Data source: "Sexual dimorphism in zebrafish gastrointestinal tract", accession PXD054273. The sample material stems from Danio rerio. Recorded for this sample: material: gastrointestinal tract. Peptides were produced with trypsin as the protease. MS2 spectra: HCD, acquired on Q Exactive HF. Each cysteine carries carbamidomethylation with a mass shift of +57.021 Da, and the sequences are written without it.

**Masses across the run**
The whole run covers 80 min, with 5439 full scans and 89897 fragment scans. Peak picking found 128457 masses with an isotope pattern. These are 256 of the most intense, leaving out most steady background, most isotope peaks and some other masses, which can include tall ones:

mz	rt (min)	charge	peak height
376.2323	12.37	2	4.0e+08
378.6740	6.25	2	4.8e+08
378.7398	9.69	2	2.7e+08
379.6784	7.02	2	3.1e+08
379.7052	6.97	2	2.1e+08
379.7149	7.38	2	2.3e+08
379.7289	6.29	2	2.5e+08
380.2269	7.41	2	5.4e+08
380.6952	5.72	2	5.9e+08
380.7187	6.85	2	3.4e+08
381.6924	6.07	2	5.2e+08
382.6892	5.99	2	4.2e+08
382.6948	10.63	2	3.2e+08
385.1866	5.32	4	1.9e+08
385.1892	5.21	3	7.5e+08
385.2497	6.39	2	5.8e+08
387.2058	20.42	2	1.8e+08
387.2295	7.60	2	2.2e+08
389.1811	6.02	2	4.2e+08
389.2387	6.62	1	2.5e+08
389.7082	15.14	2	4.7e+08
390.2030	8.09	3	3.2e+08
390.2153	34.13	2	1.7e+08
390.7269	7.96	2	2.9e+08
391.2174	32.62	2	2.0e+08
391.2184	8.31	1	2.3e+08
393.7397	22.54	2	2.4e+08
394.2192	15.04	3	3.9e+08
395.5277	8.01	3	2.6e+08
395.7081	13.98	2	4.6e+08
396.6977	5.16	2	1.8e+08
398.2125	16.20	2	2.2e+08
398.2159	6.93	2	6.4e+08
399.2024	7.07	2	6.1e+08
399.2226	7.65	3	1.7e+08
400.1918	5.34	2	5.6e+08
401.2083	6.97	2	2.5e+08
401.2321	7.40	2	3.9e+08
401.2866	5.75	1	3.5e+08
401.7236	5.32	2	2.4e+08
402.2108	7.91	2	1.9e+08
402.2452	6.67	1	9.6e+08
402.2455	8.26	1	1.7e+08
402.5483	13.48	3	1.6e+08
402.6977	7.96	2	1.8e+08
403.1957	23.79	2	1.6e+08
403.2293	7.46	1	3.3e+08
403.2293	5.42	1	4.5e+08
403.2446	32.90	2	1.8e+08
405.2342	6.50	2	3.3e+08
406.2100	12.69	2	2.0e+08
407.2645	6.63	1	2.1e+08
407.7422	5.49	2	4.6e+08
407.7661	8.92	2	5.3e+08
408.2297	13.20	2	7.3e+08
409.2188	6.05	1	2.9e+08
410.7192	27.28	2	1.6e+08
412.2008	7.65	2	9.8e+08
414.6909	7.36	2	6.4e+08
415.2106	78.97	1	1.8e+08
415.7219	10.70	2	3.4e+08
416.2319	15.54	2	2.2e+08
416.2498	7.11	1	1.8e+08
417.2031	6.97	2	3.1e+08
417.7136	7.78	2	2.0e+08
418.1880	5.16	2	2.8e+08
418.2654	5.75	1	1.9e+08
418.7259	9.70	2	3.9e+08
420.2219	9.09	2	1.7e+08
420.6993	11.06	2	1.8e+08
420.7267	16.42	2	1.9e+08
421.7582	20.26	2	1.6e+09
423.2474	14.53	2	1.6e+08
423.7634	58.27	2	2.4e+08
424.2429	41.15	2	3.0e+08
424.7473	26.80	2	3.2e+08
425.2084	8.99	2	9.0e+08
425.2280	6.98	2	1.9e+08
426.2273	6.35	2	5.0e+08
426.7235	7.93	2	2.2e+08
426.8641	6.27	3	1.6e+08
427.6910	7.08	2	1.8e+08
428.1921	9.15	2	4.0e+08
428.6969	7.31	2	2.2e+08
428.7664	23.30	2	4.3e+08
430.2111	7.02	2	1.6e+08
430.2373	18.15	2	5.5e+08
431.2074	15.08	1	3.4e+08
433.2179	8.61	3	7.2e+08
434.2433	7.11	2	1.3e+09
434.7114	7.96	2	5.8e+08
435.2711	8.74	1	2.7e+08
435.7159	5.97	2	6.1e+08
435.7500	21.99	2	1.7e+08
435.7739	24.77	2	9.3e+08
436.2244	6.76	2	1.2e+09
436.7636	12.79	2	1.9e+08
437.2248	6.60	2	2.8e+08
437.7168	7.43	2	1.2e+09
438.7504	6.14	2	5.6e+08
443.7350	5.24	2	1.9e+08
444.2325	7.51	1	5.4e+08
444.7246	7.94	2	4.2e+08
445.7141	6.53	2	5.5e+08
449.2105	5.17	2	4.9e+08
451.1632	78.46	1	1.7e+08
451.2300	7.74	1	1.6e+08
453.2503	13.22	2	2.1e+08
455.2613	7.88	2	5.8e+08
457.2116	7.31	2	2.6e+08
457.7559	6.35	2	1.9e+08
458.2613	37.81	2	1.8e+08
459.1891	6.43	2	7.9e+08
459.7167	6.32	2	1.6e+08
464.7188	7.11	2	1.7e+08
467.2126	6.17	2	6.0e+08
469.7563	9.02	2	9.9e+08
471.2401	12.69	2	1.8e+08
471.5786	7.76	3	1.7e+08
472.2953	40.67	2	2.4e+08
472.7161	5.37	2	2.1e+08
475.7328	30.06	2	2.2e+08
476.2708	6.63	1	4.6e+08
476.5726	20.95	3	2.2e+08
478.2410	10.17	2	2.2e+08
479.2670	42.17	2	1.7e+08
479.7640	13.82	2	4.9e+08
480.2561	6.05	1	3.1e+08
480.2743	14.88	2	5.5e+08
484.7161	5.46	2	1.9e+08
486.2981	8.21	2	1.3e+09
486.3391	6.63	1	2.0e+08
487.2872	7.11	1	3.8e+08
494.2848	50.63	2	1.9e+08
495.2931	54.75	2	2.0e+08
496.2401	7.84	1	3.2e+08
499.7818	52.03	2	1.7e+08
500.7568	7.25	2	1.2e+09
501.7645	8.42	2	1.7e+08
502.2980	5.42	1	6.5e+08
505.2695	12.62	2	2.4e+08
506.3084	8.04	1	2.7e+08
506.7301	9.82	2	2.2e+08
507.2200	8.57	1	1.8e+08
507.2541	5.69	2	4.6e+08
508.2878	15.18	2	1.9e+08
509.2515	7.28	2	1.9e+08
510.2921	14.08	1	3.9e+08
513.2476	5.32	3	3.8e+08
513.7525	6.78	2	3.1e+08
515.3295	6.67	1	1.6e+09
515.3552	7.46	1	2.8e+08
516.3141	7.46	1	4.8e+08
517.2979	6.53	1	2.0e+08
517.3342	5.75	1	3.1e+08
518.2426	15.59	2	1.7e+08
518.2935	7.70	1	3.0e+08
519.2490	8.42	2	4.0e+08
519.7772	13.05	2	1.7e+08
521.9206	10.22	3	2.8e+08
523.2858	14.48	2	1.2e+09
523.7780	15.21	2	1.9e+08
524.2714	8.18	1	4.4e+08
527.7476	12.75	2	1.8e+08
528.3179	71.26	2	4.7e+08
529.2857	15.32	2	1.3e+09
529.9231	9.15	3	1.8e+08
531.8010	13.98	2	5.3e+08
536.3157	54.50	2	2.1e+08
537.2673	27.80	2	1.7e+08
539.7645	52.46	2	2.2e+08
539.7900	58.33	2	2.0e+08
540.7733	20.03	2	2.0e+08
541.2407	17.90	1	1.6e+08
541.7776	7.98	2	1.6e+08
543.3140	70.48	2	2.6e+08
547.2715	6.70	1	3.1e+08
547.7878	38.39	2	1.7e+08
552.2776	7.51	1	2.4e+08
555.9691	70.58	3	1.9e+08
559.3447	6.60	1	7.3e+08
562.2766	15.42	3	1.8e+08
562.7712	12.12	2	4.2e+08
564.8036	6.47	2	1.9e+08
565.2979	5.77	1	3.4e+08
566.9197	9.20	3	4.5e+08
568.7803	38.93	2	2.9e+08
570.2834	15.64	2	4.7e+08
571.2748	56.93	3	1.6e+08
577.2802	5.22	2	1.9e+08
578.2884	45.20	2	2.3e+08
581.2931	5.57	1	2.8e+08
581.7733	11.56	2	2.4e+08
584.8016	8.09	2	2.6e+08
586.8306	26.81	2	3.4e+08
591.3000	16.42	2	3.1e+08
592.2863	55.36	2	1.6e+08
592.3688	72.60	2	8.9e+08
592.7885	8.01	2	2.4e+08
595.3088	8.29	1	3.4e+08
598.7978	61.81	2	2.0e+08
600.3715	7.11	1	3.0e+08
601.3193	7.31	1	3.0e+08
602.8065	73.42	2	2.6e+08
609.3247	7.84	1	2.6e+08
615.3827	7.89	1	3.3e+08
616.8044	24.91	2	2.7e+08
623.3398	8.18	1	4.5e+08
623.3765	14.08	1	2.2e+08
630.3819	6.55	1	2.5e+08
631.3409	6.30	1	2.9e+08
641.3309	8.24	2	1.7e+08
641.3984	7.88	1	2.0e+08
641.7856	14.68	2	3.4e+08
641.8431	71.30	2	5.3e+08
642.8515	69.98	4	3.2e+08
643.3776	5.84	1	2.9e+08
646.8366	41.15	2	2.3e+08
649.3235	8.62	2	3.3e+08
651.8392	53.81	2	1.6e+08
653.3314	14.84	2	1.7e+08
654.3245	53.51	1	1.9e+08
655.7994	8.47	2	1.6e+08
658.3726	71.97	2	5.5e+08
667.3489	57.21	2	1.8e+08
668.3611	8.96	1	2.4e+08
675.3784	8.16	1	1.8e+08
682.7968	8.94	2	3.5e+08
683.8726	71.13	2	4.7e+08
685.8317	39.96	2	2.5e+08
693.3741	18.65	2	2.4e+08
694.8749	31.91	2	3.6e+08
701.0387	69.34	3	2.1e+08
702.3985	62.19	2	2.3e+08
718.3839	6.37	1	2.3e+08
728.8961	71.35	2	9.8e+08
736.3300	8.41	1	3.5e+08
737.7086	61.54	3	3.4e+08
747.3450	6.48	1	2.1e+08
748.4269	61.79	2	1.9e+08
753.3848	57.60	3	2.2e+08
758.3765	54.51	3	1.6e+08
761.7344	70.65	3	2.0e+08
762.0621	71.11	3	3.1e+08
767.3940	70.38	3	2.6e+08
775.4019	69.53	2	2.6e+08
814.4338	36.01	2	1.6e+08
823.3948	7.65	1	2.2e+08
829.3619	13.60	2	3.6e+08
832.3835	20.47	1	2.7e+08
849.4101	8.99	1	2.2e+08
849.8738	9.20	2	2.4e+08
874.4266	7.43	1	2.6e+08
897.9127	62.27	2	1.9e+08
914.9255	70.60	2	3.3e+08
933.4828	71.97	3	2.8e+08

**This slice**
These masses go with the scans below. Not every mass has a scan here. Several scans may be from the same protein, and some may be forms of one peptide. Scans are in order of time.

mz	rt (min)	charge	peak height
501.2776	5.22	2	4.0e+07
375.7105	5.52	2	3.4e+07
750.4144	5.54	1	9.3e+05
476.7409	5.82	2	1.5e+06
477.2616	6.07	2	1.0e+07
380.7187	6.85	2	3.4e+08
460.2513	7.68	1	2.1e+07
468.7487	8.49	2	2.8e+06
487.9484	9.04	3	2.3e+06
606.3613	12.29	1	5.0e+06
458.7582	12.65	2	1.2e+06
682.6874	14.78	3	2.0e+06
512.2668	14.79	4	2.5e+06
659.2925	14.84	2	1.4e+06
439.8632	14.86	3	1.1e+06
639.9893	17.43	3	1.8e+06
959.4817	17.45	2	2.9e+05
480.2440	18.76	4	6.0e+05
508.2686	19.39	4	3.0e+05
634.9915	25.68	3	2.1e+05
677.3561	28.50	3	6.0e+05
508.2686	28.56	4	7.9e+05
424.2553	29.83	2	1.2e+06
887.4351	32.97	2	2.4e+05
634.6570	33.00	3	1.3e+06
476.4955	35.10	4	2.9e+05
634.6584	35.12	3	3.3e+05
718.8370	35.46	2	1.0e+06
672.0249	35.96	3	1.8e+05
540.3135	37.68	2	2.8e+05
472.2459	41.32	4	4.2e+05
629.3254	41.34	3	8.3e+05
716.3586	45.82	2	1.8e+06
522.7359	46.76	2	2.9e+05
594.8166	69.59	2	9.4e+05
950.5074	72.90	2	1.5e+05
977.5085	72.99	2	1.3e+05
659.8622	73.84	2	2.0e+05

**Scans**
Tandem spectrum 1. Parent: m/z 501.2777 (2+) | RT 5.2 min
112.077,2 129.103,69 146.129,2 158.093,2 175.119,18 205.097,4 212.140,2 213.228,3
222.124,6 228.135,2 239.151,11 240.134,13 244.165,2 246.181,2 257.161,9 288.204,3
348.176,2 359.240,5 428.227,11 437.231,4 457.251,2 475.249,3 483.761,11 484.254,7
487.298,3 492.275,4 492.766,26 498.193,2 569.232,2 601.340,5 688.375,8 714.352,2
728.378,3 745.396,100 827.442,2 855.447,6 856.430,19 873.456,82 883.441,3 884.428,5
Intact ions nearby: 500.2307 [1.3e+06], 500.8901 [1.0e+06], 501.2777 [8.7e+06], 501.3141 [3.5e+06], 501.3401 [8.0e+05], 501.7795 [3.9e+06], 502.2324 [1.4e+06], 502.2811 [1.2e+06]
Explained peaks: 175.119 [y1+]; 288.204 [y2+]; 359.240 [y3+]; 487.298 [y4+]; 601.340 [y5+]; 688.375 [y6+]; 745.396 [y7+]; 873.456 [y8+]; 437.231 [y8++]; 257.161 [b2+]; 714.352 [b7+]; 827.442 [b8+]; 158.093 [y1-NH3+]; 855.447 [y8-H2O+]; 856.430 [y8-NH3+]; 428.227 [y8-H2O++]; 239.151 [b2-H2O+]; 240.134 [b2-NH3+]; 492.275 [parent-H2O++]; 492.766 [parent-NH3++]
Candidates:
- KQGSNQAIR (very high, 99%)
Source protein: Tricarboxylate transport protein B, mitochondrial (slc25a1b, F1R4U0) (or a close relative)

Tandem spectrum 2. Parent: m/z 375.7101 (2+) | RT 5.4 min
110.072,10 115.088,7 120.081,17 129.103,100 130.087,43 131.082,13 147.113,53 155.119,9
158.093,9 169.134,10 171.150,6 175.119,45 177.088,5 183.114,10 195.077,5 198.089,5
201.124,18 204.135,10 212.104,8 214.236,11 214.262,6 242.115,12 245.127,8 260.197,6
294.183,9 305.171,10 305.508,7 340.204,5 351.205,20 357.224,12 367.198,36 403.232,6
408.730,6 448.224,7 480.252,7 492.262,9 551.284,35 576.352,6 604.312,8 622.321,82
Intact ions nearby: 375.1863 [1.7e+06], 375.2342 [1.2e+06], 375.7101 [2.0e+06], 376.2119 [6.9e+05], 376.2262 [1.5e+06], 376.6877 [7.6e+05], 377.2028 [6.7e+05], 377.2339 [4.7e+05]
Explained peaks: 147.113 [y1+]; 294.183 [y2+]; 351.205 [y3+]; 480.252 [y4+]; 551.284 [y5+]; 622.321 [y6+]; 604.312 [b6+]; 129.103 [y1-H2O+]; 130.087 [y1-NH3+]; 183.114 [b2-NH3+]; 367.198 [parent-NH3++]; 120.081 [imm(F)]
Candidates:
- KAAEGFK (very high, 99%)
Source protein: Protein disulfide-isomerase (p4hb, A0A0R4IPV5)

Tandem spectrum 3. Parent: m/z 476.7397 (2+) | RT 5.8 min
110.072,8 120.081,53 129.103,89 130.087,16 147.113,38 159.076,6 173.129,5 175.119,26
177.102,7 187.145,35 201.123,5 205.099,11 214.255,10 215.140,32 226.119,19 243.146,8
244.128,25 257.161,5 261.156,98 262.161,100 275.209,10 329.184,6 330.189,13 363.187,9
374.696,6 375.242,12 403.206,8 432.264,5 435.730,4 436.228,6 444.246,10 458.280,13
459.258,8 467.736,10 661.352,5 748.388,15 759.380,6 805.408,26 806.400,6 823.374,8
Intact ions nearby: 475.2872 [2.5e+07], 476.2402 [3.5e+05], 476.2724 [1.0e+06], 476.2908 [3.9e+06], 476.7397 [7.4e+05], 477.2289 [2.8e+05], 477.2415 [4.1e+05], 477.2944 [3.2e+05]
Explained peaks: 147.113 [y1+]; 275.209 [y2+]; 661.352 [y5+]; 748.388 [y6+]; 374.696 [y6++]; 805.408 [y7+]; 403.206 [y7++]; 205.099 [b2+]; 129.103 [y1-H2O+]; 130.087 [y1-NH3+]; 177.102 [a2+]; 467.736 [parent-H2O++]; 120.081 [imm(F)]
Candidates:
- FGSEEQKK (very high, 99%)
Source protein: Short-chain specific acyl-CoA dehydrogenase, mitochondrial (acads, Q6AXI7)

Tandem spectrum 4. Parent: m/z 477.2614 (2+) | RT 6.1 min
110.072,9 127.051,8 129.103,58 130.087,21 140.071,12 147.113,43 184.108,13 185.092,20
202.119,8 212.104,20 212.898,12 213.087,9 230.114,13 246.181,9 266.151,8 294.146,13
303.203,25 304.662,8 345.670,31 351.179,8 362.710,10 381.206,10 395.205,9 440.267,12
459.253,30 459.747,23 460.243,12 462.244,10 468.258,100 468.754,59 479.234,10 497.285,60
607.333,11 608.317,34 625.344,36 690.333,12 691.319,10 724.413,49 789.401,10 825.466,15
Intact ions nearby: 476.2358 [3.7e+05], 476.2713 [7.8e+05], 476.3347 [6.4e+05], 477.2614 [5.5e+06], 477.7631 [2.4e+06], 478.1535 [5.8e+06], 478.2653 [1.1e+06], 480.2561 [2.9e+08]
Explained peaks: 147.113 [y1+]; 246.181 [y2+]; 303.203 [y3+]; 440.267 [y4+]; 497.285 [y5+]; 625.344 [y6+]; 724.413 [y7+]; 362.710 [y7++]; 825.466 [y8+]; 230.114 [b2+]; 129.103 [y1-H2O+]; 130.087 [y1-NH3+]; 608.317 [y6-NH3+]; 304.662 [y6-NH3++]; 212.104 [b2-H2O+]; 213.087 [b2-NH3+]; 690.333 [b7-H2O+]; 691.319 [b7-NH3+]; 345.670 [b7-H2O++]; 789.401 [b8-H2O+]; 395.205 [b8-H2O++]; 202.119 [a2+]; 468.258 [parent-H2O++]; 468.754 [parent-NH3++]; 351.179 [int(GHGV)]; 110.072 [imm(H)]
Candidates:
- QTVQGHGVK (very high, 99%)
Source protein: Tricarboxylate transport protein B, mitochondrial (slc25a1b, F1R4U0)

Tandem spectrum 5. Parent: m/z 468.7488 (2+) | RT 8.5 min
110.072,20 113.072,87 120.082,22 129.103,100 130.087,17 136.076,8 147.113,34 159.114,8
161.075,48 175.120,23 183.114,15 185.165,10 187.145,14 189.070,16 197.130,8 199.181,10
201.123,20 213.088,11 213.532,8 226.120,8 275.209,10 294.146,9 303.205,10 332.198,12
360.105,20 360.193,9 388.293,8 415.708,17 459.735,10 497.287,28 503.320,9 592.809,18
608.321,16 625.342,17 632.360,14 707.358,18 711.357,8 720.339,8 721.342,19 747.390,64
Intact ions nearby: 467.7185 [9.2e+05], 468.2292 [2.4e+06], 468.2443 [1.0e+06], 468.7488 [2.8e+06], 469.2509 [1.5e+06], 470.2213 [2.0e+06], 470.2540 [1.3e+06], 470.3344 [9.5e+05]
Compared with scan 4, this peptide measures about 17.03 Da lighter. Recurring here: scan 4's y1+, y3+, y5+ and y6+. Shifted by that mass: that scan's b2+ to 213.088.
Explained peaks: 147.113 [y1+]; 303.205 [y3+]; 497.287 [y5+]; 625.342 [y6+]; 213.088 [b2+]; 129.103 [y1-H2O+]; 130.087 [y1-NH3+]; 608.321 [y6-NH3+]; 294.146 [b3-H2O+]; 110.072 [imm(H)]
Candidates:
- [Gln->pyro-Glu]-QTVQGHGVK (very high, 99%)
Source protein: Tricarboxylate transport protein B, mitochondrial (slc25a1b, F1R4U0)

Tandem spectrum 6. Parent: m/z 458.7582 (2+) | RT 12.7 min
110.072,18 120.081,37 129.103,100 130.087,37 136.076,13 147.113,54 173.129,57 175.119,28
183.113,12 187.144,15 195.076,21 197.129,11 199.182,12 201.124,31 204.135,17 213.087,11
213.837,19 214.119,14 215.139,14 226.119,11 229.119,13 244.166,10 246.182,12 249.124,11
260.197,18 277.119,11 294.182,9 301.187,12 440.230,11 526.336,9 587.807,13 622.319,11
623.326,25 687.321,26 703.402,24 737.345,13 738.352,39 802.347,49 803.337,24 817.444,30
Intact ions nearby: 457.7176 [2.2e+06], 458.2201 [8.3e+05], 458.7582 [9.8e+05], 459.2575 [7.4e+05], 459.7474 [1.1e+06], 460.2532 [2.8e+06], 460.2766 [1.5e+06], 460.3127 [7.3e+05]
Explained peaks: 147.113 [y1+]; 260.197 [y2+]; 703.402 [y6+]; 817.444 [y7+]; 214.119 [b2+]; 129.103 [y1-H2O+]; 130.087 [y1-NH3+]
Candidates:
- VNNDTLIK (very high, 98%)
Source protein: Lysophospholipase D GDPD1 isoform X1 (gdpd1, A0AC58HAR6)

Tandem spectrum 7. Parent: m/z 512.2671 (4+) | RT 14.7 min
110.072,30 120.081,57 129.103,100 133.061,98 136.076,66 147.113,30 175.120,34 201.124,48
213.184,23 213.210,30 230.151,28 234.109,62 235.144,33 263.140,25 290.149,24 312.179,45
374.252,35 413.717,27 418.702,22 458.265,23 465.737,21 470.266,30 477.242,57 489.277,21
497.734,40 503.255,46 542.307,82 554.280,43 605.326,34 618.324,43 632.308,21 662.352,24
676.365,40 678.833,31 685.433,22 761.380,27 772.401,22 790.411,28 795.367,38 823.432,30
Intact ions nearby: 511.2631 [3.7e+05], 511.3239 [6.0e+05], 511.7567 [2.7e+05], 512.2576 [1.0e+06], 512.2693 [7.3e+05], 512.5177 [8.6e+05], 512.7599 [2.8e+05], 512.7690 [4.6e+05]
Explained peaks: 147.113 [y1+]; 374.252 [y3+]; 489.277 [y4+]; 618.324 [y5+]; 418.702 [y7++]; 497.734 [y9++]; 554.280 [y10++]; 413.717 [b7++]; 129.103 [y1-H2O+]; 772.401 [y7-CH4SO+]; 465.737 [y9-CH4SO++]; 110.072 [imm(H)]
Candidates:
- KLM[Oxidation]HQTALLGTAM[Oxidation]EDARK (high, 90%)
Source protein: thioredoxin-disulfide reductase (NADPH) (txnrd3, A0A8M1PCD1)

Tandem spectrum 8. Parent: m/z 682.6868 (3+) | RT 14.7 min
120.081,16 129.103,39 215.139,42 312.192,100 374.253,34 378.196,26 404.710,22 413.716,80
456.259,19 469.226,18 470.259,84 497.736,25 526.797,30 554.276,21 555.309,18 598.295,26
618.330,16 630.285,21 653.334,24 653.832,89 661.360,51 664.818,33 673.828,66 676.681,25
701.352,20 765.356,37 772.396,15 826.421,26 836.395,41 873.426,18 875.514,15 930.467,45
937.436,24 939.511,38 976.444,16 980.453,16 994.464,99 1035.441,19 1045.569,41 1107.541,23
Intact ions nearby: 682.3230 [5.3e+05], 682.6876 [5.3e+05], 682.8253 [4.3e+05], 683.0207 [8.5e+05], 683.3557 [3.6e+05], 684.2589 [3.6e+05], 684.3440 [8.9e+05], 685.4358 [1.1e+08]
Same neutral mass as scan 7, at another charge and at about the same time. Recurring here: that scan's b7++, y3+, y5+, y9++ and y10++.
Explained peaks: 374.253 [y3+]; 618.330 [y5+]; 765.356 [y6+]; 836.395 [y7+]; 937.436 [y8+]; 469.226 [y8++]; 994.464 [y9+]; 497.736 [y9++]; 1107.541 [y10+]; 554.276 [y10++]; 378.196 [b6++]; 826.421 [b7+]; 413.716 [b7++]; 939.511 [b8+]; 470.259 [b8++]; 526.797 [b9++]; 555.309 [b10++]; 129.103 [y1-H2O+]; 772.396 [y7-CH4SO+]; 930.467 [y9-CH4SO+]; 976.444 [y9-H2O+]; 404.710 [b7-H2O++]; 875.514 [b8-CH4SO+]; 676.681 [parent-H2O+++]
Candidates:
- KLM[Oxidation]HQTALLGTAM[Oxidation]EDARK (very high, 99%)
Source protein: thioredoxin-disulfide reductase (NADPH) (txnrd3, A0A8M1PCD1)

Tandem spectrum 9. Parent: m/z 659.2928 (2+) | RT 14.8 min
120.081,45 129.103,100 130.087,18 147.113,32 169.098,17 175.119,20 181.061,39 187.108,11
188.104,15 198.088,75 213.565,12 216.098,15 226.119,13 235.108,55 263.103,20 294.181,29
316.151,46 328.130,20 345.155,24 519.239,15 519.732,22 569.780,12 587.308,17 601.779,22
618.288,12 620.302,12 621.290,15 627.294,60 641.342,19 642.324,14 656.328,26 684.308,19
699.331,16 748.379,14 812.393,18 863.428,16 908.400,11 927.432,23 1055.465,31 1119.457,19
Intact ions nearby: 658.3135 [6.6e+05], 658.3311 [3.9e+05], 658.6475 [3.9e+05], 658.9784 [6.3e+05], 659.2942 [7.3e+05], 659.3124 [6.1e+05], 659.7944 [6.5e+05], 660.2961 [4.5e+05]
Explained peaks: 147.113 [y1+]; 294.181 [y2+]; 684.308 [y5+]; 812.393 [y6+]; 927.432 [y7+]; 1055.465 [y8+]; 601.779 [y9++]; 263.103 [b2+]; 129.103 [y1-H2O+]; 130.087 [y1-NH3+]; 620.302 [y5-CH4SO+]; 863.428 [y7-CH4SO+]; 519.239 [y8-H2O++]; 519.732 [y8-NH3++]; 569.780 [y9-CH4SO++]; 235.108 [a2+]; 627.294 [parent-CH4SO++]; 120.081 [imm(F)]
Candidates:
- DFQDKM[Oxidation]DQFK (very high, 99%)
Source protein: Protein disulfide-isomerase (p4hb, A0A0R4IPV5)

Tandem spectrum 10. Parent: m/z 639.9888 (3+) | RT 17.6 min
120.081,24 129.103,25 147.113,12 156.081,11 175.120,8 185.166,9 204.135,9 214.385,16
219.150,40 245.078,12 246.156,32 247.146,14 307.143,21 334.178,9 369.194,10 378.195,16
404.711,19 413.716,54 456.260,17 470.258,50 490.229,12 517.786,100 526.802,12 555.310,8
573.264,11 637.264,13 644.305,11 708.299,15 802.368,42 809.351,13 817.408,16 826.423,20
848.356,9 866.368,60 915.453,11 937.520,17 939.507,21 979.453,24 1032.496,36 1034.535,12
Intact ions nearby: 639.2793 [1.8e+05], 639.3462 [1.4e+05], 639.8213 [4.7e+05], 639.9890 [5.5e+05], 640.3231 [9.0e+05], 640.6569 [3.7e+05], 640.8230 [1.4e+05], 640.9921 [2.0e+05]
Relative to scan 8, this peptide measures about 128.09 Da lighter. Shared peaks include that scan's b6++, b7+, b7++, b8+, b8++, b9++ and b10++. Moved by the same mass: scan 8's y3+ to 246.156 (y2+ here), y5+ to 490.229 (y4+ here), y6+ to 637.264 (y5+ here), y7+ to 708.299 (y6+ here), y8+ to 809.351 (y7+ here).
Explained peaks: 175.120 [y1+]; 246.156 [y2+]; 490.229 [y4+]; 637.264 [y5+]; 708.299 [y6+]; 809.351 [y7+]; 866.368 [y8+]; 979.453 [y9+]; 378.195 [b6++]; 826.423 [b7+]; 413.716 [b7++]; 939.507 [b8+]; 470.258 [b8++]; 526.802 [b9++]; 555.310 [b10++]; 573.264 [y5-CH4SO+]; 644.305 [y6-CH4SO+]; 802.368 [y8-CH4SO+]; 848.356 [y8-H2O+]; 915.453 [y9-CH4SO+]; 369.194 [b6-H2O++]; 404.711 [b7-H2O++]; 245.078 [int(ED)]
Candidates:
- KLM[Oxidation]HQTALLGTAM[Oxidation]EDAR (very high, 99%)
Source protein: thioredoxin-disulfide reductase (NADPH) (txnrd3, A0A8M1PCD1)

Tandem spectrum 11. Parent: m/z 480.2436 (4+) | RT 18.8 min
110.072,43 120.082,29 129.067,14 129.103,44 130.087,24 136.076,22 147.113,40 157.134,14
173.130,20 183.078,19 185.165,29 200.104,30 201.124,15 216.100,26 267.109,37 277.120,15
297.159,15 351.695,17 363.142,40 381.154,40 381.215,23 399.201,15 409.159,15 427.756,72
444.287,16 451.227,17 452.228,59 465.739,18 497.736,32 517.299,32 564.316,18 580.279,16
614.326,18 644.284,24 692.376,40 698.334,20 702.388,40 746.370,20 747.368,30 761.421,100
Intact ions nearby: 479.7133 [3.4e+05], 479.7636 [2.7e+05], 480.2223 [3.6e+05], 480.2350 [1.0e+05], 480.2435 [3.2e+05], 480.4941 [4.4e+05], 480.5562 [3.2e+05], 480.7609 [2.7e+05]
Explained peaks: 147.113 [y1+]; 497.736 [y9++]; 698.334 [b6+]; 129.103 [y1-H2O+]; 130.087 [y1-NH3+]; 465.739 [y9-CH4SO++]; 110.072 [imm(H)]
Candidates:
- LM[Oxidation]HQTALLGTAM[Oxidation]EDARK (low, 60%)
Source protein: thioredoxin-disulfide reductase (NADPH) (txnrd3, A0A8M1PCD1), if the peptide is right

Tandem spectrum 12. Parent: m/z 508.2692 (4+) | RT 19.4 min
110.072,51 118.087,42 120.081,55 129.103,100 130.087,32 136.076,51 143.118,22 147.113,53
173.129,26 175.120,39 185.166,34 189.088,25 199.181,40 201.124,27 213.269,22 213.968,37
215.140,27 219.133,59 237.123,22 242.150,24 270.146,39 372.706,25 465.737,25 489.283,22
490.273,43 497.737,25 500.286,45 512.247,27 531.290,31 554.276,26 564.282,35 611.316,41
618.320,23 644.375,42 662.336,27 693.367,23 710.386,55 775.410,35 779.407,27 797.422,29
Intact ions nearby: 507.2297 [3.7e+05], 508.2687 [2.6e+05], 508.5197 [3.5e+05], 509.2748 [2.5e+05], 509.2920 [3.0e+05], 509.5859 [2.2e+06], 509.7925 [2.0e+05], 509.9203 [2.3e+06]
Relative to scan 8, this peptide measures about 15.99 Da lighter. Shared peaks include scan 8's y5+, y9++ and y10++.
Explained peaks: 147.113 [y1+]; 489.283 [y4+]; 618.320 [y5+]; 497.737 [y9++]; 554.276 [y10++]; 129.103 [y1-H2O+]; 130.087 [y1-NH3+]; 465.737 [y9-CH4SO++]; 110.072 [imm(H)]
Candidates:
- KLMHQTALLGTAM[Oxidation]EDARK (high, 90%)
Source protein: thioredoxin-disulfide reductase (NADPH) (txnrd3, A0A8M1PCD1)

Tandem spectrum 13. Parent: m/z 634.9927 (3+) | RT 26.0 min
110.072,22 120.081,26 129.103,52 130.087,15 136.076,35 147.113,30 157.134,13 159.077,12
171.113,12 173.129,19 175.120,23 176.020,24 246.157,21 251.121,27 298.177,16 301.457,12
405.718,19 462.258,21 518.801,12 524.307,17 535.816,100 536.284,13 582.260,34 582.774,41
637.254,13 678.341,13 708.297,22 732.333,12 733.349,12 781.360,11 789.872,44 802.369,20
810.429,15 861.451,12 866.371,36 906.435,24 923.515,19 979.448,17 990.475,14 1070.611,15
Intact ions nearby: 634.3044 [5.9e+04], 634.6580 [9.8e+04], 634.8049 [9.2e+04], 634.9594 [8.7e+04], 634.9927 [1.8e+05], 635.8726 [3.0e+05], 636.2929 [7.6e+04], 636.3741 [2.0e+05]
Explained peaks: 175.120 [y1+]; 246.157 [y2+]; 637.254 [y5+]; 708.297 [y6+]; 866.371 [y8+]; 979.448 [y9+]; 810.429 [b7+]; 405.718 [b7++]; 923.515 [b8+]; 462.258 [b8++]; 518.801 [b9++]; 802.369 [y8-CH4SO+]; 110.072 [imm(H)]
Candidates:
- KLMHQTALLGTAM[Oxidation]EDAR with an M+1 precursor (high, 90%)
Source protein: thioredoxin-disulfide reductase (NADPH) (txnrd3, A0A8M1PCD1)

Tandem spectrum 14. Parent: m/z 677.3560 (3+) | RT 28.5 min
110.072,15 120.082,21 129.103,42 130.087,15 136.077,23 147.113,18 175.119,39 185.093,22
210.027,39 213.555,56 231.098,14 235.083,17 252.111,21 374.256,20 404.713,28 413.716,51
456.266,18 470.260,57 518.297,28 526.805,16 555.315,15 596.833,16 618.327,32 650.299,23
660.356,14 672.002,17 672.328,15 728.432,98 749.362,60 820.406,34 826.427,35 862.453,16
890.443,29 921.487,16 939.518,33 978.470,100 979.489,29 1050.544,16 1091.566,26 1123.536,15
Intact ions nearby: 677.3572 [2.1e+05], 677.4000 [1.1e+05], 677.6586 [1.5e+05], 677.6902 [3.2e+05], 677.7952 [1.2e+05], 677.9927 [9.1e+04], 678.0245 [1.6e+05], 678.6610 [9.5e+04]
Against scan 8, this peptide measures about 15.99 Da lighter. Recurring here: scan 8's b7+, b7++, b8+, b8++, b9++, b10++, y3+ and y5+. Shifted by that mass: scan 8's y6+ to 749.362, y7+ to 820.406, y9+ to 978.470, y10+ to 1091.566.
Explained peaks: 147.113 [y1+]; 374.256 [y3+]; 618.327 [y5+]; 749.362 [y6+]; 820.406 [y7+]; 978.470 [y9+]; 1091.566 [y10+]; 826.427 [b7+]; 413.716 [b7++]; 939.518 [b8+]; 470.260 [b8++]; 526.805 [b9++]; 555.315 [b10++]; 129.103 [y1-H2O+]; 130.087 [y1-NH3+]; 404.713 [b7-H2O++]; 921.487 [b8-H2O+]; 518.297 [b9-NH3++]; 596.833 [b11-H2O++]; 110.072 [imm(H)]
Candidates:
- KLM[Oxidation]HQTALLGTAMEDARK (very high, 99%)
Source protein: thioredoxin-disulfide reductase (NADPH) (txnrd3, A0A8M1PCD1)

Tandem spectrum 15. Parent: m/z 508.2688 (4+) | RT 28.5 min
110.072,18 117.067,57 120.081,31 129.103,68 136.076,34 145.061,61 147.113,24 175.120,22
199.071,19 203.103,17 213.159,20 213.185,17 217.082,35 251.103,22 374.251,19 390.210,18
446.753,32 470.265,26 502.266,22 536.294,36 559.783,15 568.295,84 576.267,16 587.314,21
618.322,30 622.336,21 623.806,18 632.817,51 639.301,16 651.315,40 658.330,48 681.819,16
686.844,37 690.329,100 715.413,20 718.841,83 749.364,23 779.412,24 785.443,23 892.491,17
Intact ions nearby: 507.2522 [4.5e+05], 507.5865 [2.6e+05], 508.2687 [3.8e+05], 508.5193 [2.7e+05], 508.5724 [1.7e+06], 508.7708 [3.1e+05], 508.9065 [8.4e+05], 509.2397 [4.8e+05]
Same neutral mass as scan 14, in a different charge state and at about the same time. Shared peaks include scan 14's y1+, y3+, y5+ and y6+.
Explained peaks: 147.113 [y1+]; 374.251 [y3+]; 618.322 [y5+]; 749.364 [y6+]; 502.266 [y14+++]; 129.103 [y1-H2O+]; 110.072 [imm(H)]
Candidates:
- KLM[Oxidation]HQTALLGTAMEDARK (high, 85%)
- KLMHQTALLGTAM[Oxidation]EDARK (very low, 5%)
The fragments leave the site open.
Source protein: thioredoxin-disulfide reductase (NADPH) (txnrd3, A0A8M1PCD1)

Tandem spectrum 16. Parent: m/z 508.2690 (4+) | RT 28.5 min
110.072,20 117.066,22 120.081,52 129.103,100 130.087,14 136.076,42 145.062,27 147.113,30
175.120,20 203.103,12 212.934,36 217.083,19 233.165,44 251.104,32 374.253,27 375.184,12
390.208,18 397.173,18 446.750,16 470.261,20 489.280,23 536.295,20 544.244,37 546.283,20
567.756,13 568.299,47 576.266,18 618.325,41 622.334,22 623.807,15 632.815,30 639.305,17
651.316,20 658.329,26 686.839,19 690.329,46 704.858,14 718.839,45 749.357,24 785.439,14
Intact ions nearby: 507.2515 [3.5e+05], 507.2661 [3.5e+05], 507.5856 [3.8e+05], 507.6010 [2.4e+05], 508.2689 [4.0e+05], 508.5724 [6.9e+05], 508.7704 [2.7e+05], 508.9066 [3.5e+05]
Same neutral mass as scan 14, at another charge and at about the same time. The peaks in common include that scan's b8++, y1+, y3+, y5+ and y6+.
Explained peaks: 147.113 [y1+]; 374.253 [y3+]; 489.280 [y4+]; 618.325 [y5+]; 749.357 [y6+]; 375.184 [y6++]; 546.283 [y10++]; 470.261 [b8++]; 129.103 [y1-H2O+]; 130.087 [y1-NH3+]; 110.072 [imm(H)]
Candidates:
- KLM[Oxidation]HQTALLGTAMEDARK (high, 90%)
Source protein: thioredoxin-disulfide reductase (NADPH) (txnrd3, A0A8M1PCD1)

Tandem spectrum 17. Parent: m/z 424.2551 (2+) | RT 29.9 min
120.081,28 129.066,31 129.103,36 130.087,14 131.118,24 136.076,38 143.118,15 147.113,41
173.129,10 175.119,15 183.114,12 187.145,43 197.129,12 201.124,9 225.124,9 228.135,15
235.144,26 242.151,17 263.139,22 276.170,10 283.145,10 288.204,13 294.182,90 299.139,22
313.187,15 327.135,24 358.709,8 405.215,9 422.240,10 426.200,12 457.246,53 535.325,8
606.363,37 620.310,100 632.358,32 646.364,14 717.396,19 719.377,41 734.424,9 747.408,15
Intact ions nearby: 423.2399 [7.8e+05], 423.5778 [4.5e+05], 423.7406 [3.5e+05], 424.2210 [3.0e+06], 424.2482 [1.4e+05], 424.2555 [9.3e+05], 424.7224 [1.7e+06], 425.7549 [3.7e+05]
Explained peaks: 147.113 [y1+]; 294.182 [y2+]; 422.240 [y3+]; 535.325 [y4+]; 606.363 [y5+]; 734.424 [y6+]; 242.151 [b2+]; 313.187 [b3+]; 129.103 [y1-H2O+]; 130.087 [y1-NH3+]; 276.170 [y2-H2O+]; 405.215 [y3-NH3+]; 717.396 [y6-NH3+]; 225.124 [b2-NH3+]; 120.081 [imm(F)]
Candidates:
- LQAIQFK (very high, 99%)
Source protein: Short-chain specific acyl-CoA dehydrogenase, mitochondrial (acads, Q6AXI7)

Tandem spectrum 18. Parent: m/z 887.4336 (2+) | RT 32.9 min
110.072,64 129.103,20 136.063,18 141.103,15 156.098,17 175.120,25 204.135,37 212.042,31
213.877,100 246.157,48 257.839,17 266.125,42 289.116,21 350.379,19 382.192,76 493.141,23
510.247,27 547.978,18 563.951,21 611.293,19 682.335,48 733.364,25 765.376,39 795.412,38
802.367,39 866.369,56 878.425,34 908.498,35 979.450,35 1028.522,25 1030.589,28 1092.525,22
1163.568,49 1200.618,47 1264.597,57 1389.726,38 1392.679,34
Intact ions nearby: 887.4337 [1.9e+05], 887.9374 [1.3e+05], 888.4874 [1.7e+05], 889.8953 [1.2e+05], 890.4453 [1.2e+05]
Compared with scan 10, the neutral mass is about 144.09 Da lighter. Shared peaks include scan 10's y1+, y2+, y8+ and y9+. Moved by the same mass: scan 10's b7+ to 682.335 (b6+ here), b8+ to 795.412 (b7+ here).
Explained peaks: 175.120 [y1+]; 246.157 [y2+]; 866.369 [y8+]; 979.450 [y9+]; 1092.525 [y10+]; 1163.568 [y11+]; 1264.597 [y12+]; 1392.679 [y13+]; 765.376 [y14++]; 382.192 [b3+]; 510.247 [b4+]; 611.293 [b5+]; 682.335 [b6+]; 795.412 [b7+]; 908.498 [b8+]; 802.367 [y8-CH4SO+]; 1200.618 [y12-CH4SO+]; 878.425 [parent-H2O++]; 266.125 [int(HQ)]; 110.072 [imm(H)]
Candidates:
- LMHQTALLGTAM[Oxidation]EDAR (very high, 99%)
Source protein: thioredoxin-disulfide reductase (NADPH) (txnrd3, A0A8M1PCD1)

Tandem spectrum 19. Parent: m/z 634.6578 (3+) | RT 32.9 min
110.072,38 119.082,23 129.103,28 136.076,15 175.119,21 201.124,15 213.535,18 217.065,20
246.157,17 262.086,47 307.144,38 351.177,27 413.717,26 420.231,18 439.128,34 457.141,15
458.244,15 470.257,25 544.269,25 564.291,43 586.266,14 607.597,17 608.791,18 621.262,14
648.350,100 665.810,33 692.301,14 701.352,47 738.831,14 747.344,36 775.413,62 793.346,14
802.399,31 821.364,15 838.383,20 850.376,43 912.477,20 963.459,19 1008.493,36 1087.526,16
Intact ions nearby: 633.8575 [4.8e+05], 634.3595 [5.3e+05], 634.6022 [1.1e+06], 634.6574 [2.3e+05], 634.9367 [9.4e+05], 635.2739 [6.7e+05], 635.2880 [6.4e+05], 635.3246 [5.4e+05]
Compared with scan 10, the neutral mass is about 15.99 Da lighter. Shared peaks include that scan's b7++, b8++, y1+ and y2+. Shifted by that mass: that scan's y5+ to 621.262, y6+ to 692.301, y7+ to 793.346, y8+ to 850.376, y9+ to 963.459.
Explained peaks: 175.119 [y1+]; 246.157 [y2+]; 621.262 [y5+]; 692.301 [y6+]; 793.346 [y7+]; 850.376 [y8+]; 963.459 [y9+]; 413.717 [b7++]; 470.257 [b8++]; 110.072 [imm(H)]
Candidates:
- KLM[Oxidation]HQTALLGTAMEDAR (very high, 99%)
Source protein: thioredoxin-disulfide reductase (NADPH) (txnrd3, A0A8M1PCD1)
Looks chimeric with: M[Oxidation]NM[Oxidation]YNEGDLTHFNQR [z=3] - 262.086 [b2+]; 564.291 [y4+]; 701.352 [y5+]; 802.399 [y6+]; 1087.526 [y9+]

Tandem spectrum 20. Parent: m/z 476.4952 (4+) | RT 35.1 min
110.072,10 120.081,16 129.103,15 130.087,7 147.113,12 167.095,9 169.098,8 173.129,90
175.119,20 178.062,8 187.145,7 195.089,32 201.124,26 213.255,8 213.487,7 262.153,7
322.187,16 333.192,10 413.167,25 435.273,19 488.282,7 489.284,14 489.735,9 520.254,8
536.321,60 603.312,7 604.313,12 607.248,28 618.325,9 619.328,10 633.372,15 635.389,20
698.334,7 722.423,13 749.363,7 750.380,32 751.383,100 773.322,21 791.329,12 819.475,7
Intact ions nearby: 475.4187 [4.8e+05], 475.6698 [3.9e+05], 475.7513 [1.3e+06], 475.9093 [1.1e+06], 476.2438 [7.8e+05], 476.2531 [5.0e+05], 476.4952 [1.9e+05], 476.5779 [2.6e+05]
Explained peaks: 147.113 [y1+]; 489.284 [y4+]; 618.325 [y5+]; 749.363 [y6+]; 489.735 [y9++]; 698.334 [b6+]; 129.103 [y1-H2O+]; 130.087 [y1-NH3+]; 110.072 [imm(H)]; 619.328 [y5+ iso1]
Candidates:
- LM[Oxidation]HQTALLGTAMEDARK with an M+1 precursor (high, 90%)
Source protein: thioredoxin-disulfide reductase (NADPH) (txnrd3, A0A8M1PCD1)

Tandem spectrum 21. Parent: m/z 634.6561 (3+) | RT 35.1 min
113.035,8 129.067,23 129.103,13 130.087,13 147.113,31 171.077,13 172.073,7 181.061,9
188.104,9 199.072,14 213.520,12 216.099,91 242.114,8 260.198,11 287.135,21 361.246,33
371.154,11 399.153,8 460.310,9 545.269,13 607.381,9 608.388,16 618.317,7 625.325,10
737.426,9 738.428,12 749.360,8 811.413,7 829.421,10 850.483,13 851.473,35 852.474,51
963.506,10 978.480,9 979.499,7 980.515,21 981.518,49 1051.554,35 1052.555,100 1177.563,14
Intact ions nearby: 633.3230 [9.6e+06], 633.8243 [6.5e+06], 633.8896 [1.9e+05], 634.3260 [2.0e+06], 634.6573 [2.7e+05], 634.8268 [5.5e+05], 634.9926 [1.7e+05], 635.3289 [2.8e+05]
Compared with scan 15, the neutral mass is about 128.10 Da lighter. Recurring here: scan 15's y1+, y5+ and y6+.
Explained peaks: 147.113 [y1+]; 618.317 [y5+]; 749.360 [y6+]; 811.413 [b7+]; 981.518 [b9+]; 129.103 [y1-H2O+]; 130.087 [y1-NH3+]; 963.506 [b9-H2O+]
Candidates:
- LM[Oxidation]HQTALLGTAMEDARK (high, 90%)
Source protein: thioredoxin-disulfide reductase (NADPH) (txnrd3, A0A8M1PCD1)
Looks chimeric with: TNAENEFVTIK [z=2] - 216.099 [b2+]; 260.198 [y2+]; 287.135 [b3+]; 361.246 [y3+]; 460.310 [y4+]; 607.381 [y5+]

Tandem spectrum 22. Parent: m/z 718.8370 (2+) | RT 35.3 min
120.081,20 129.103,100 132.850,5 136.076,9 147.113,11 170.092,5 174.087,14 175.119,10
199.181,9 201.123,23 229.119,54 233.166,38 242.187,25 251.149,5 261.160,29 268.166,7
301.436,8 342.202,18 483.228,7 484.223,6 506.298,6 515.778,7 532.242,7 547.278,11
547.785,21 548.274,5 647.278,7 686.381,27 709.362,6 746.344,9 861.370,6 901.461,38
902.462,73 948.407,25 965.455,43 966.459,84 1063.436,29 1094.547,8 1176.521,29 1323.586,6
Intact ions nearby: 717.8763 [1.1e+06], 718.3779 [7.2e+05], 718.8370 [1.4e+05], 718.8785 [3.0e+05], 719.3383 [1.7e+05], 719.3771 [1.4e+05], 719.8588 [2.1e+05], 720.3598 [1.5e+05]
Explained peaks: 175.119 [y1+]; 532.242 [y4+]; 647.278 [y5+]; 746.344 [y6+]; 861.370 [y7+]; 948.407 [y8+]; 1063.436 [y9+]; 1176.521 [y10+]; 1323.586 [y11+]; 261.160 [b2+]; 233.166 [a2+]; 120.081 [imm(F)]
Candidates:
- IFIDSDVDDNQR (very high, 99%)
Source protein: Protein disulfide-isomerase (p4hb, A0A0R4IPV5)

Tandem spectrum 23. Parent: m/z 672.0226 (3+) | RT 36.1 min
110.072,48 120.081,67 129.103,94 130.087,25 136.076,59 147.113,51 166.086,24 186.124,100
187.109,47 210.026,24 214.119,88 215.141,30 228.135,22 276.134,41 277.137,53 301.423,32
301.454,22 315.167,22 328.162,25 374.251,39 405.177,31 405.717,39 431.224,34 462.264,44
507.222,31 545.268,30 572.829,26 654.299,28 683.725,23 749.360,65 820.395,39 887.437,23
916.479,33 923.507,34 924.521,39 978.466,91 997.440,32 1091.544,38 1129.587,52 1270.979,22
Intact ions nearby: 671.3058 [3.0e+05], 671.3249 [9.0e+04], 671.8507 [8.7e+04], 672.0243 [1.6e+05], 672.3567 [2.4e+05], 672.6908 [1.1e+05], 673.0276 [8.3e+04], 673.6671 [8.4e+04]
Against scan 15, this peptide measures about 16.00 Da lighter. The peaks in common include scan 15's y1+, y3+ and y6+.
Explained peaks: 147.113 [y1+]; 374.251 [y3+]; 749.360 [y6+]; 820.395 [y7+]; 978.466 [y9+]; 1091.544 [y10+]; 405.717 [b7++]; 923.507 [b8+]; 462.264 [b8++]; 129.103 [y1-H2O+]; 130.087 [y1-NH3+]; 110.072 [imm(H)]
Candidates:
- KLMHQTALLGTAMEDARK (high, 90%)
Source protein: thioredoxin-disulfide reductase (NADPH) (txnrd3, A0A8M1PCD1)

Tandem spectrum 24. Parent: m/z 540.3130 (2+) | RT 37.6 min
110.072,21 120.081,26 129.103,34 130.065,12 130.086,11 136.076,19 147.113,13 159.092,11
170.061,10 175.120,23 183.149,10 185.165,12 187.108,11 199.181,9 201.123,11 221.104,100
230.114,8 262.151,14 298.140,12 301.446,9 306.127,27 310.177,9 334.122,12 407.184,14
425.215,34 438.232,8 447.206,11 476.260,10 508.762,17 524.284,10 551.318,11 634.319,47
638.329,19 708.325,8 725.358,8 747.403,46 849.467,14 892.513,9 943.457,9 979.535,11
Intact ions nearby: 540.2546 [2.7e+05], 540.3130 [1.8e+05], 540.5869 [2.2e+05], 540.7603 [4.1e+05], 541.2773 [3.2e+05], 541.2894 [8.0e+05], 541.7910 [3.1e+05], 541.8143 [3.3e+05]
Explained peaks: 147.113 [y1+]; 310.177 [y2+]; 438.232 [y3+]; 551.318 [y4+]; 892.513 [y7+]; 187.108 [b2+]; 129.103 [y1-H2O+]; 130.086 [y1-NH3+]; 298.140 [b3-H2O+]; 136.076 [imm(Y)]
Candidates:
- VSELVIQYK with an M+1 precursor (high, 95%)
Source protein: Lysophospholipase D GDPD1 isoform X1 (gdpd1, A0AC58HAR6)

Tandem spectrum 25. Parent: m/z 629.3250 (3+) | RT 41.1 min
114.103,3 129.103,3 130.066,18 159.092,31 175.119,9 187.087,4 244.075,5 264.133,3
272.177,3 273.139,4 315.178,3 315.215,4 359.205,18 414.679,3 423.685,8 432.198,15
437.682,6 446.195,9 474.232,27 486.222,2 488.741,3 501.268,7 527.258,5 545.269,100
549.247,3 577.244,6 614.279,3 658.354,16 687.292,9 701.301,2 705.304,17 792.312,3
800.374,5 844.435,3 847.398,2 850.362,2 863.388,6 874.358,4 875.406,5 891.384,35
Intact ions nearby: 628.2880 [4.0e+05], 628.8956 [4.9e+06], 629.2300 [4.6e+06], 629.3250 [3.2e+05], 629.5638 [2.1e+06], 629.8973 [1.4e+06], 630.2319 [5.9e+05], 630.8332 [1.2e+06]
Explained peaks: 175.119 [y1+]; 850.362 [y8+]
Candidates:
- KLMHQTALLGTAMEDAR (low, 60%)
Source protein: thioredoxin-disulfide reductase (NADPH) (txnrd3, A0A8M1PCD1), if the peptide is right

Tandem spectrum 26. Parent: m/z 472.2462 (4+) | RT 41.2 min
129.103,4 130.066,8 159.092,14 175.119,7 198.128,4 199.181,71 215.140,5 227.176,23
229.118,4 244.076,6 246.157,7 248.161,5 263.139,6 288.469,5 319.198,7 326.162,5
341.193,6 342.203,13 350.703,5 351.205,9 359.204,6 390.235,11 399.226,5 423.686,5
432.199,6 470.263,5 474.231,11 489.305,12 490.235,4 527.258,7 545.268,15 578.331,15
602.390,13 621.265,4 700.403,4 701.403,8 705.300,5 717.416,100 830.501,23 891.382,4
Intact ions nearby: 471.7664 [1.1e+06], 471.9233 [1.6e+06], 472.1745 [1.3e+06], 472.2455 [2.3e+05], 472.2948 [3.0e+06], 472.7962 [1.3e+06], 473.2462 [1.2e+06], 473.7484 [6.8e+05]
Relative to scan 19, this peptide measures about 16.00 Da lighter. Recurring here: that scan's y1+, y2+ and y5+.
Explained peaks: 175.119 [y1+]; 246.157 [y2+]; 490.235 [y4+]; 621.265 [y5+]
Candidates:
- KLMHQTALLGTAMEDAR (high, 90%)
Source protein: thioredoxin-disulfide reductase (NADPH) (txnrd3, A0A8M1PCD1)
Looks chimeric with: LLDIVAATK [z=2] - 227.176 [b2+]; 248.161 [y2+]; 319.198 [y3+]; 342.203 [b3+]; 390.235 [y4+]; 489.305 [y5+]; 602.390 [y6+]; 717.416 [y7+]; 830.501 [y8+]

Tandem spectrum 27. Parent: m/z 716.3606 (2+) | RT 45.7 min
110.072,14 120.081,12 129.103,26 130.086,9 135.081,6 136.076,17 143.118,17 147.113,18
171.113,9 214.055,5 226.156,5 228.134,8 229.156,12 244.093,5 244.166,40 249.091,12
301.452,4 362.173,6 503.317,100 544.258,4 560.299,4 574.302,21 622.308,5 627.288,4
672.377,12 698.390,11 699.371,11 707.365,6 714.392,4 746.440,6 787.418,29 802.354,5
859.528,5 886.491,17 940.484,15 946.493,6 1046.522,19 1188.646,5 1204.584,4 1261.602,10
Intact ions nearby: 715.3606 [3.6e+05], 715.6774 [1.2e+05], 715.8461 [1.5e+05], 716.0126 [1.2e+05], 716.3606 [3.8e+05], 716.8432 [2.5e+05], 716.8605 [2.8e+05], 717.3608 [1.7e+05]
Explained peaks: 147.113 [y1+]; 244.166 [y2+]; 574.302 [y5+]; 787.418 [y7+]; 886.491 [y8+]; 1046.522 [y9+]; 1204.584 [y11+]; 1261.602 [y12+]; 171.113 [b2+]; 228.134 [b3+]; 129.103 [y1-H2O+]; 130.086 [y1-NH3+]; 226.156 [y2-H2O+]; 622.308 [y12-H2O++]; 627.288 [b7-H2O+]; 143.118 [a2+]
Candidates:
- GLGGTCVNVGCIPK (very high, 99%)
Source protein: thioredoxin-disulfide reductase (NADPH) (txnrd3, A0A8M1PCD1)

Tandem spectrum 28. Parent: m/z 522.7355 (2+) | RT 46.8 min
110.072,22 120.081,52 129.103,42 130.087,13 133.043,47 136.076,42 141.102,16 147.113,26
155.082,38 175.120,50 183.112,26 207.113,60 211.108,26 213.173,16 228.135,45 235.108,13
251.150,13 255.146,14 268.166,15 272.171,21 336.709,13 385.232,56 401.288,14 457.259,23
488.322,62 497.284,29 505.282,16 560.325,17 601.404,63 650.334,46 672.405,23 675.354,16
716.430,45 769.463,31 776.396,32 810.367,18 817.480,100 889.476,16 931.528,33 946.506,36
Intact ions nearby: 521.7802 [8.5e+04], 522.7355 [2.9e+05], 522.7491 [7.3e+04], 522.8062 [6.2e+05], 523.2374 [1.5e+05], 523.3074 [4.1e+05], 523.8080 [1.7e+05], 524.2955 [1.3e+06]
Explained peaks: 147.113 [y1+]; 650.334 [y5+]; 810.367 [y6+]; 235.108 [b2+]; 129.103 [y1-H2O+]; 130.087 [y1-NH3+]; 207.113 [a2+]; 120.081 [imm(F)]; 133.043 [imm(C(cam))]
Candidates:
- SFCPFCVK (high, 90%)
Source protein: thioredoxin-disulfide reductase (NADPH) (txnrd3, A0A8M1PCD1)

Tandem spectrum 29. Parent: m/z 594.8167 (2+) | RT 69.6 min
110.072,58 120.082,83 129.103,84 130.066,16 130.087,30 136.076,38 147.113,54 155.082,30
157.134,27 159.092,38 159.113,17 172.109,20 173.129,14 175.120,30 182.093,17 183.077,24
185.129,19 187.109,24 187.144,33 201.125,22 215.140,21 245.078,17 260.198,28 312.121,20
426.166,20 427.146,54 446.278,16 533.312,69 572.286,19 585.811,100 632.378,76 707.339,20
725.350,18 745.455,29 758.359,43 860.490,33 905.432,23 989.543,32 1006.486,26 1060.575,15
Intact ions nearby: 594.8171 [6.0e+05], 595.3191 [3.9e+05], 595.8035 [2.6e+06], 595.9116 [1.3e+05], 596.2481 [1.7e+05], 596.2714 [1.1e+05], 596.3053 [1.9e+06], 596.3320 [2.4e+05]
Explained peaks: 147.113 [y1+]; 260.198 [y2+]; 446.278 [y3+]; 533.312 [y4+]; 632.378 [y5+]; 745.455 [y6+]; 860.490 [y7+]; 989.543 [y8+]; 1060.575 [y9+]; 129.103 [y1-H2O+]; 130.087 [y1-NH3+]; 182.093 [b2-H2O+]; 183.077 [b2-NH3+]; 312.121 [b3-NH3+]; 426.166 [b4-H2O+]; 427.146 [b4-NH3+]; 725.350 [b7-H2O+]; 172.109 [a2+]; 585.811 [parent-H2O++]; 159.113 [int(VS-CO)]; 187.109 [int(VS)]; 245.078 [int(ED)]; 159.092 [imm(W)]
Candidates:
- QAEDIVSWLK (very high, 99%)
Source protein: Protein disulfide-isomerase (p4hb, A0A0R4IPV5)

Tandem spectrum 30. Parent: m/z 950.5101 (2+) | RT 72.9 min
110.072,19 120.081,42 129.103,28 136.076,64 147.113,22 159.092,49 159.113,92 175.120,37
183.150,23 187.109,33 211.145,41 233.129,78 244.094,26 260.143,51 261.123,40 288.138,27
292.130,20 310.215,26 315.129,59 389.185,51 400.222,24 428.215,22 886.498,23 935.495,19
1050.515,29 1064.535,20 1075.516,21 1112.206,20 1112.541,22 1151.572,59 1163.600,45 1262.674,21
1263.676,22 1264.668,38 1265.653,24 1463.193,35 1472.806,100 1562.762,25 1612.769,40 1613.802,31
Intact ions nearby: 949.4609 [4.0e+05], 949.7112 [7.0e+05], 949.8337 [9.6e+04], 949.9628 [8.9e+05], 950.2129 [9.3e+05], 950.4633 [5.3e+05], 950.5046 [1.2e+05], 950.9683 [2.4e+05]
Explained peaks: 147.113 [y1+]; 1050.515 [y9+]; 1163.600 [y10+]; 1262.674 [y11+]; 1472.806 [y13+]; 315.129 [b3+]; 428.215 [b4+]; 129.103 [y1-H2O+]; 400.222 [a4+]; 310.215 [int(PLV)]; 120.081 [imm(F)]; 1263.676 [y11+ iso1]
Candidates:
- AN[Deamidated]QLPLVIEFTEQTAPK (moderate, 80%)
Source protein: Protein disulfide-isomerase (p4hb, A0A0R4IPV5), if the peptide is right

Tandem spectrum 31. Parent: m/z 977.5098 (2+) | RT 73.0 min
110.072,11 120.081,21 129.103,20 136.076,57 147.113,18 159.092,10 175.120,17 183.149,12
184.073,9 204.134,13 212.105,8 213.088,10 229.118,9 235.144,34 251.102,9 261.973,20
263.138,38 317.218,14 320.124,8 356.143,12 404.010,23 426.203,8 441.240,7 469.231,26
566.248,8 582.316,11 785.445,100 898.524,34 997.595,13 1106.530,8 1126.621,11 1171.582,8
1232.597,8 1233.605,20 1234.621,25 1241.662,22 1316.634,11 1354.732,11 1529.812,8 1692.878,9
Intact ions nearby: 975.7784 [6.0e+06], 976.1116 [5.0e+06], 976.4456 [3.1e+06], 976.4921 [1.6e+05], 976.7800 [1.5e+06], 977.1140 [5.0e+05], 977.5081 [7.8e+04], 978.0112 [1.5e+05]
Explained peaks: 147.113 [y1+]; 204.134 [y2+]; 317.218 [y3+]; 785.445 [y7+]; 898.524 [y8+]; 997.595 [y9+]; 1126.621 [y10+]; 1241.662 [y11+]; 1354.732 [y12+]; 263.138 [b2+]; 426.203 [b3+]; 129.103 [y1-H2O+]; 235.144 [a2+]; 229.118 [int(LD)]; 251.102 [int(YS)]; 356.143 [int(PEE)]; 469.231 [int(IPEE)]; 582.316 [int(PEEIL)]; 136.076 [imm(Y)]
Candidates:
- YVYSSLDEVIPEEILGK (very high, 99%)
Source protein: Dual specificity mitogen-activated protein kinase kinase 4a isoform X3 (map2k4a, A0AC58IIY8)

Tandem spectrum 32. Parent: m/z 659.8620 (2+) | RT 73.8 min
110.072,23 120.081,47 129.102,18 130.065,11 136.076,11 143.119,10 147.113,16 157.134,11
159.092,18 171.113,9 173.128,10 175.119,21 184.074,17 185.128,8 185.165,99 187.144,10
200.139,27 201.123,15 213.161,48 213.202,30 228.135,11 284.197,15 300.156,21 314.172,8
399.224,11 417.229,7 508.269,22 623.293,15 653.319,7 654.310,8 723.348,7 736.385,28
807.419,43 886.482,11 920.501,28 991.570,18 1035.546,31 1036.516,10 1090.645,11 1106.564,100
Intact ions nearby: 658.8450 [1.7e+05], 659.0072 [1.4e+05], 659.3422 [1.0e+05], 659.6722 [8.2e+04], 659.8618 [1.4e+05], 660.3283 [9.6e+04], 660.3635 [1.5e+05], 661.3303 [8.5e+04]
Explained peaks: 175.119 [y1+]; 508.269 [y3+]; 623.293 [y4+]; 736.385 [y5+]; 807.419 [y6+]; 920.501 [y7+]; 1106.564 [y9+]; 213.161 [b2+]; 284.197 [b3+]; 399.224 [b4+]; 185.165 [a2+]; 157.134 [int(IA-CO)]; 185.128 [int(IA)]; 300.156 [int(IAD)]; 120.081 [imm(F)]; 159.092 [imm(W)]
Candidates:
- VIADLALDFWR (very high, 99%)
Source protein: Torsin (tor1l3, Q6P5L4)

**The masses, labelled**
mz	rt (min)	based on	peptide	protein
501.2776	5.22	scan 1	KQGSNQAIR	slc25a1b (or a close relative)
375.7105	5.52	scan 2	KAAEGFK	p4hb
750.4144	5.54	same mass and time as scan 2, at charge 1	KAAEGFK	p4hb
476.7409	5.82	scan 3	FGSEEQKK	acads
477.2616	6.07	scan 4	QTVQGHGVK	slc25a1b
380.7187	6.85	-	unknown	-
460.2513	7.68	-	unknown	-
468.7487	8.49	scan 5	[Gln->pyro-Glu]-QTVQGHGVK	slc25a1b
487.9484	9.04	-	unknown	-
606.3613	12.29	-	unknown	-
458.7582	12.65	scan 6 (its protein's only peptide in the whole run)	VNNDTLIK	gdpd1 (rests on one peptide)
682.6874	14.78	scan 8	KLM[Oxidation]HQTALLGTAM[Oxidation]EDARK	txnrd3
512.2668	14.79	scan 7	KLM[Oxidation]HQTALLGTAM[Oxidation]EDARK	txnrd3
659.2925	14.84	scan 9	DFQDKM[Oxidation]DQFK	p4hb
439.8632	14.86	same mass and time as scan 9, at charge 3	DFQDKM[Oxidation]DQFK	p4hb
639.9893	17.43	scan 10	KLM[Oxidation]HQTALLGTAM[Oxidation]EDAR	txnrd3
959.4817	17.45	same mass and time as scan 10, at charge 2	KLM[Oxidation]HQTALLGTAM[Oxidation]EDAR	txnrd3
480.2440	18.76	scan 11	LM[Oxidation]HQTALLGTAM[Oxidation]EDARK (uncertain)	txnrd3, if the peptide is right
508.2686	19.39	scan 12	KLMHQTALLGTAM[Oxidation]EDARK	txnrd3
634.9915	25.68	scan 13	KLMHQTALLGTAM[Oxidation]EDAR with an M+1 precursor	txnrd3
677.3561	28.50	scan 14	KLM[Oxidation]HQTALLGTAMEDARK	txnrd3
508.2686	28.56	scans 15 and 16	KLM[Oxidation]HQTALLGTAMEDARK	txnrd3
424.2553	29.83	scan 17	LQAIQFK	acads
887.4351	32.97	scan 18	LMHQTALLGTAM[Oxidation]EDAR	txnrd3
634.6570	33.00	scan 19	KLM[Oxidation]HQTALLGTAMEDAR	txnrd3
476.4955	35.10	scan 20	LM[Oxidation]HQTALLGTAMEDARK with an M+1 precursor	txnrd3
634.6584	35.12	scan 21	LM[Oxidation]HQTALLGTAMEDARK	txnrd3
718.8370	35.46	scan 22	IFIDSDVDDNQR	p4hb
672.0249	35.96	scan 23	KLMHQTALLGTAMEDARK	txnrd3
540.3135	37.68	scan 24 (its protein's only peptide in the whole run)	VSELVIQYK with an M+1 precursor	gdpd1 (rests on one peptide)
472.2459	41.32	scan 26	KLMHQTALLGTAMEDAR	txnrd3
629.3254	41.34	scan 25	KLMHQTALLGTAMEDAR (uncertain)	txnrd3, if the peptide is right
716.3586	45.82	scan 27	GLGGTCVNVGCIPK	txnrd3
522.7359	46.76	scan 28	SFCPFCVK	txnrd3
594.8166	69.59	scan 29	QAEDIVSWLK	p4hb
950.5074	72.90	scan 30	AN[Deamidated]QLPLVIEFTEQTAPK (uncertain)	p4hb, if the peptide is right
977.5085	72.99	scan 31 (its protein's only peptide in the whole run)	YVYSSLDEVIPEEILGK	map2k4a (rests on one peptide)
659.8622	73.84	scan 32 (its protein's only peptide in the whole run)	VIADLALDFWR	tor1l3 (rests on one peptide)

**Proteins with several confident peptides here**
- Scans 1, 4 and 5: 2 peptides of Tricarboxylate transport protein B, mitochondrial (slc25a1b, F1R4U0). These scans cover residues 79-87 and 196-204 of its 317 residues. 1 of the peptides could also come from a close relative.
- Scans 2, 9, 22 and 29: 4 peptides of Protein disulfide-isomerase (p4hb, A0A0R4IPV5). These scans cover residues 119-128, 265-281 and 287-298 of its 509 residues. Scan 30 may belong here too.
- Scans 3 and 17: 2 peptides of Short-chain specific acyl-CoA dehydrogenase, mitochondrial (acads, Q6AXI7). These scans cover residues 123-130 and 300-306 of its 405 residues.
- Scans 6 and 24: 2 peptides of Lysophospholipase D GDPD1 isoform X1 (gdpd1, A0AC58HAR6). These scans cover residues 153-160 and 162-170 of its 318 residues.
- Scans 7, 8, 10, 12, 13, 14, 15, 16, 18, 19, 20, 21, 23, 26, 27 and 28: 6 peptides of thioredoxin-disulfide reductase (NADPH) (txnrd3, A0A8M1PCD1). These scans cover residues 32-39 and 157-188 of its 602 residues. Scans 11 and 25 may belong here too.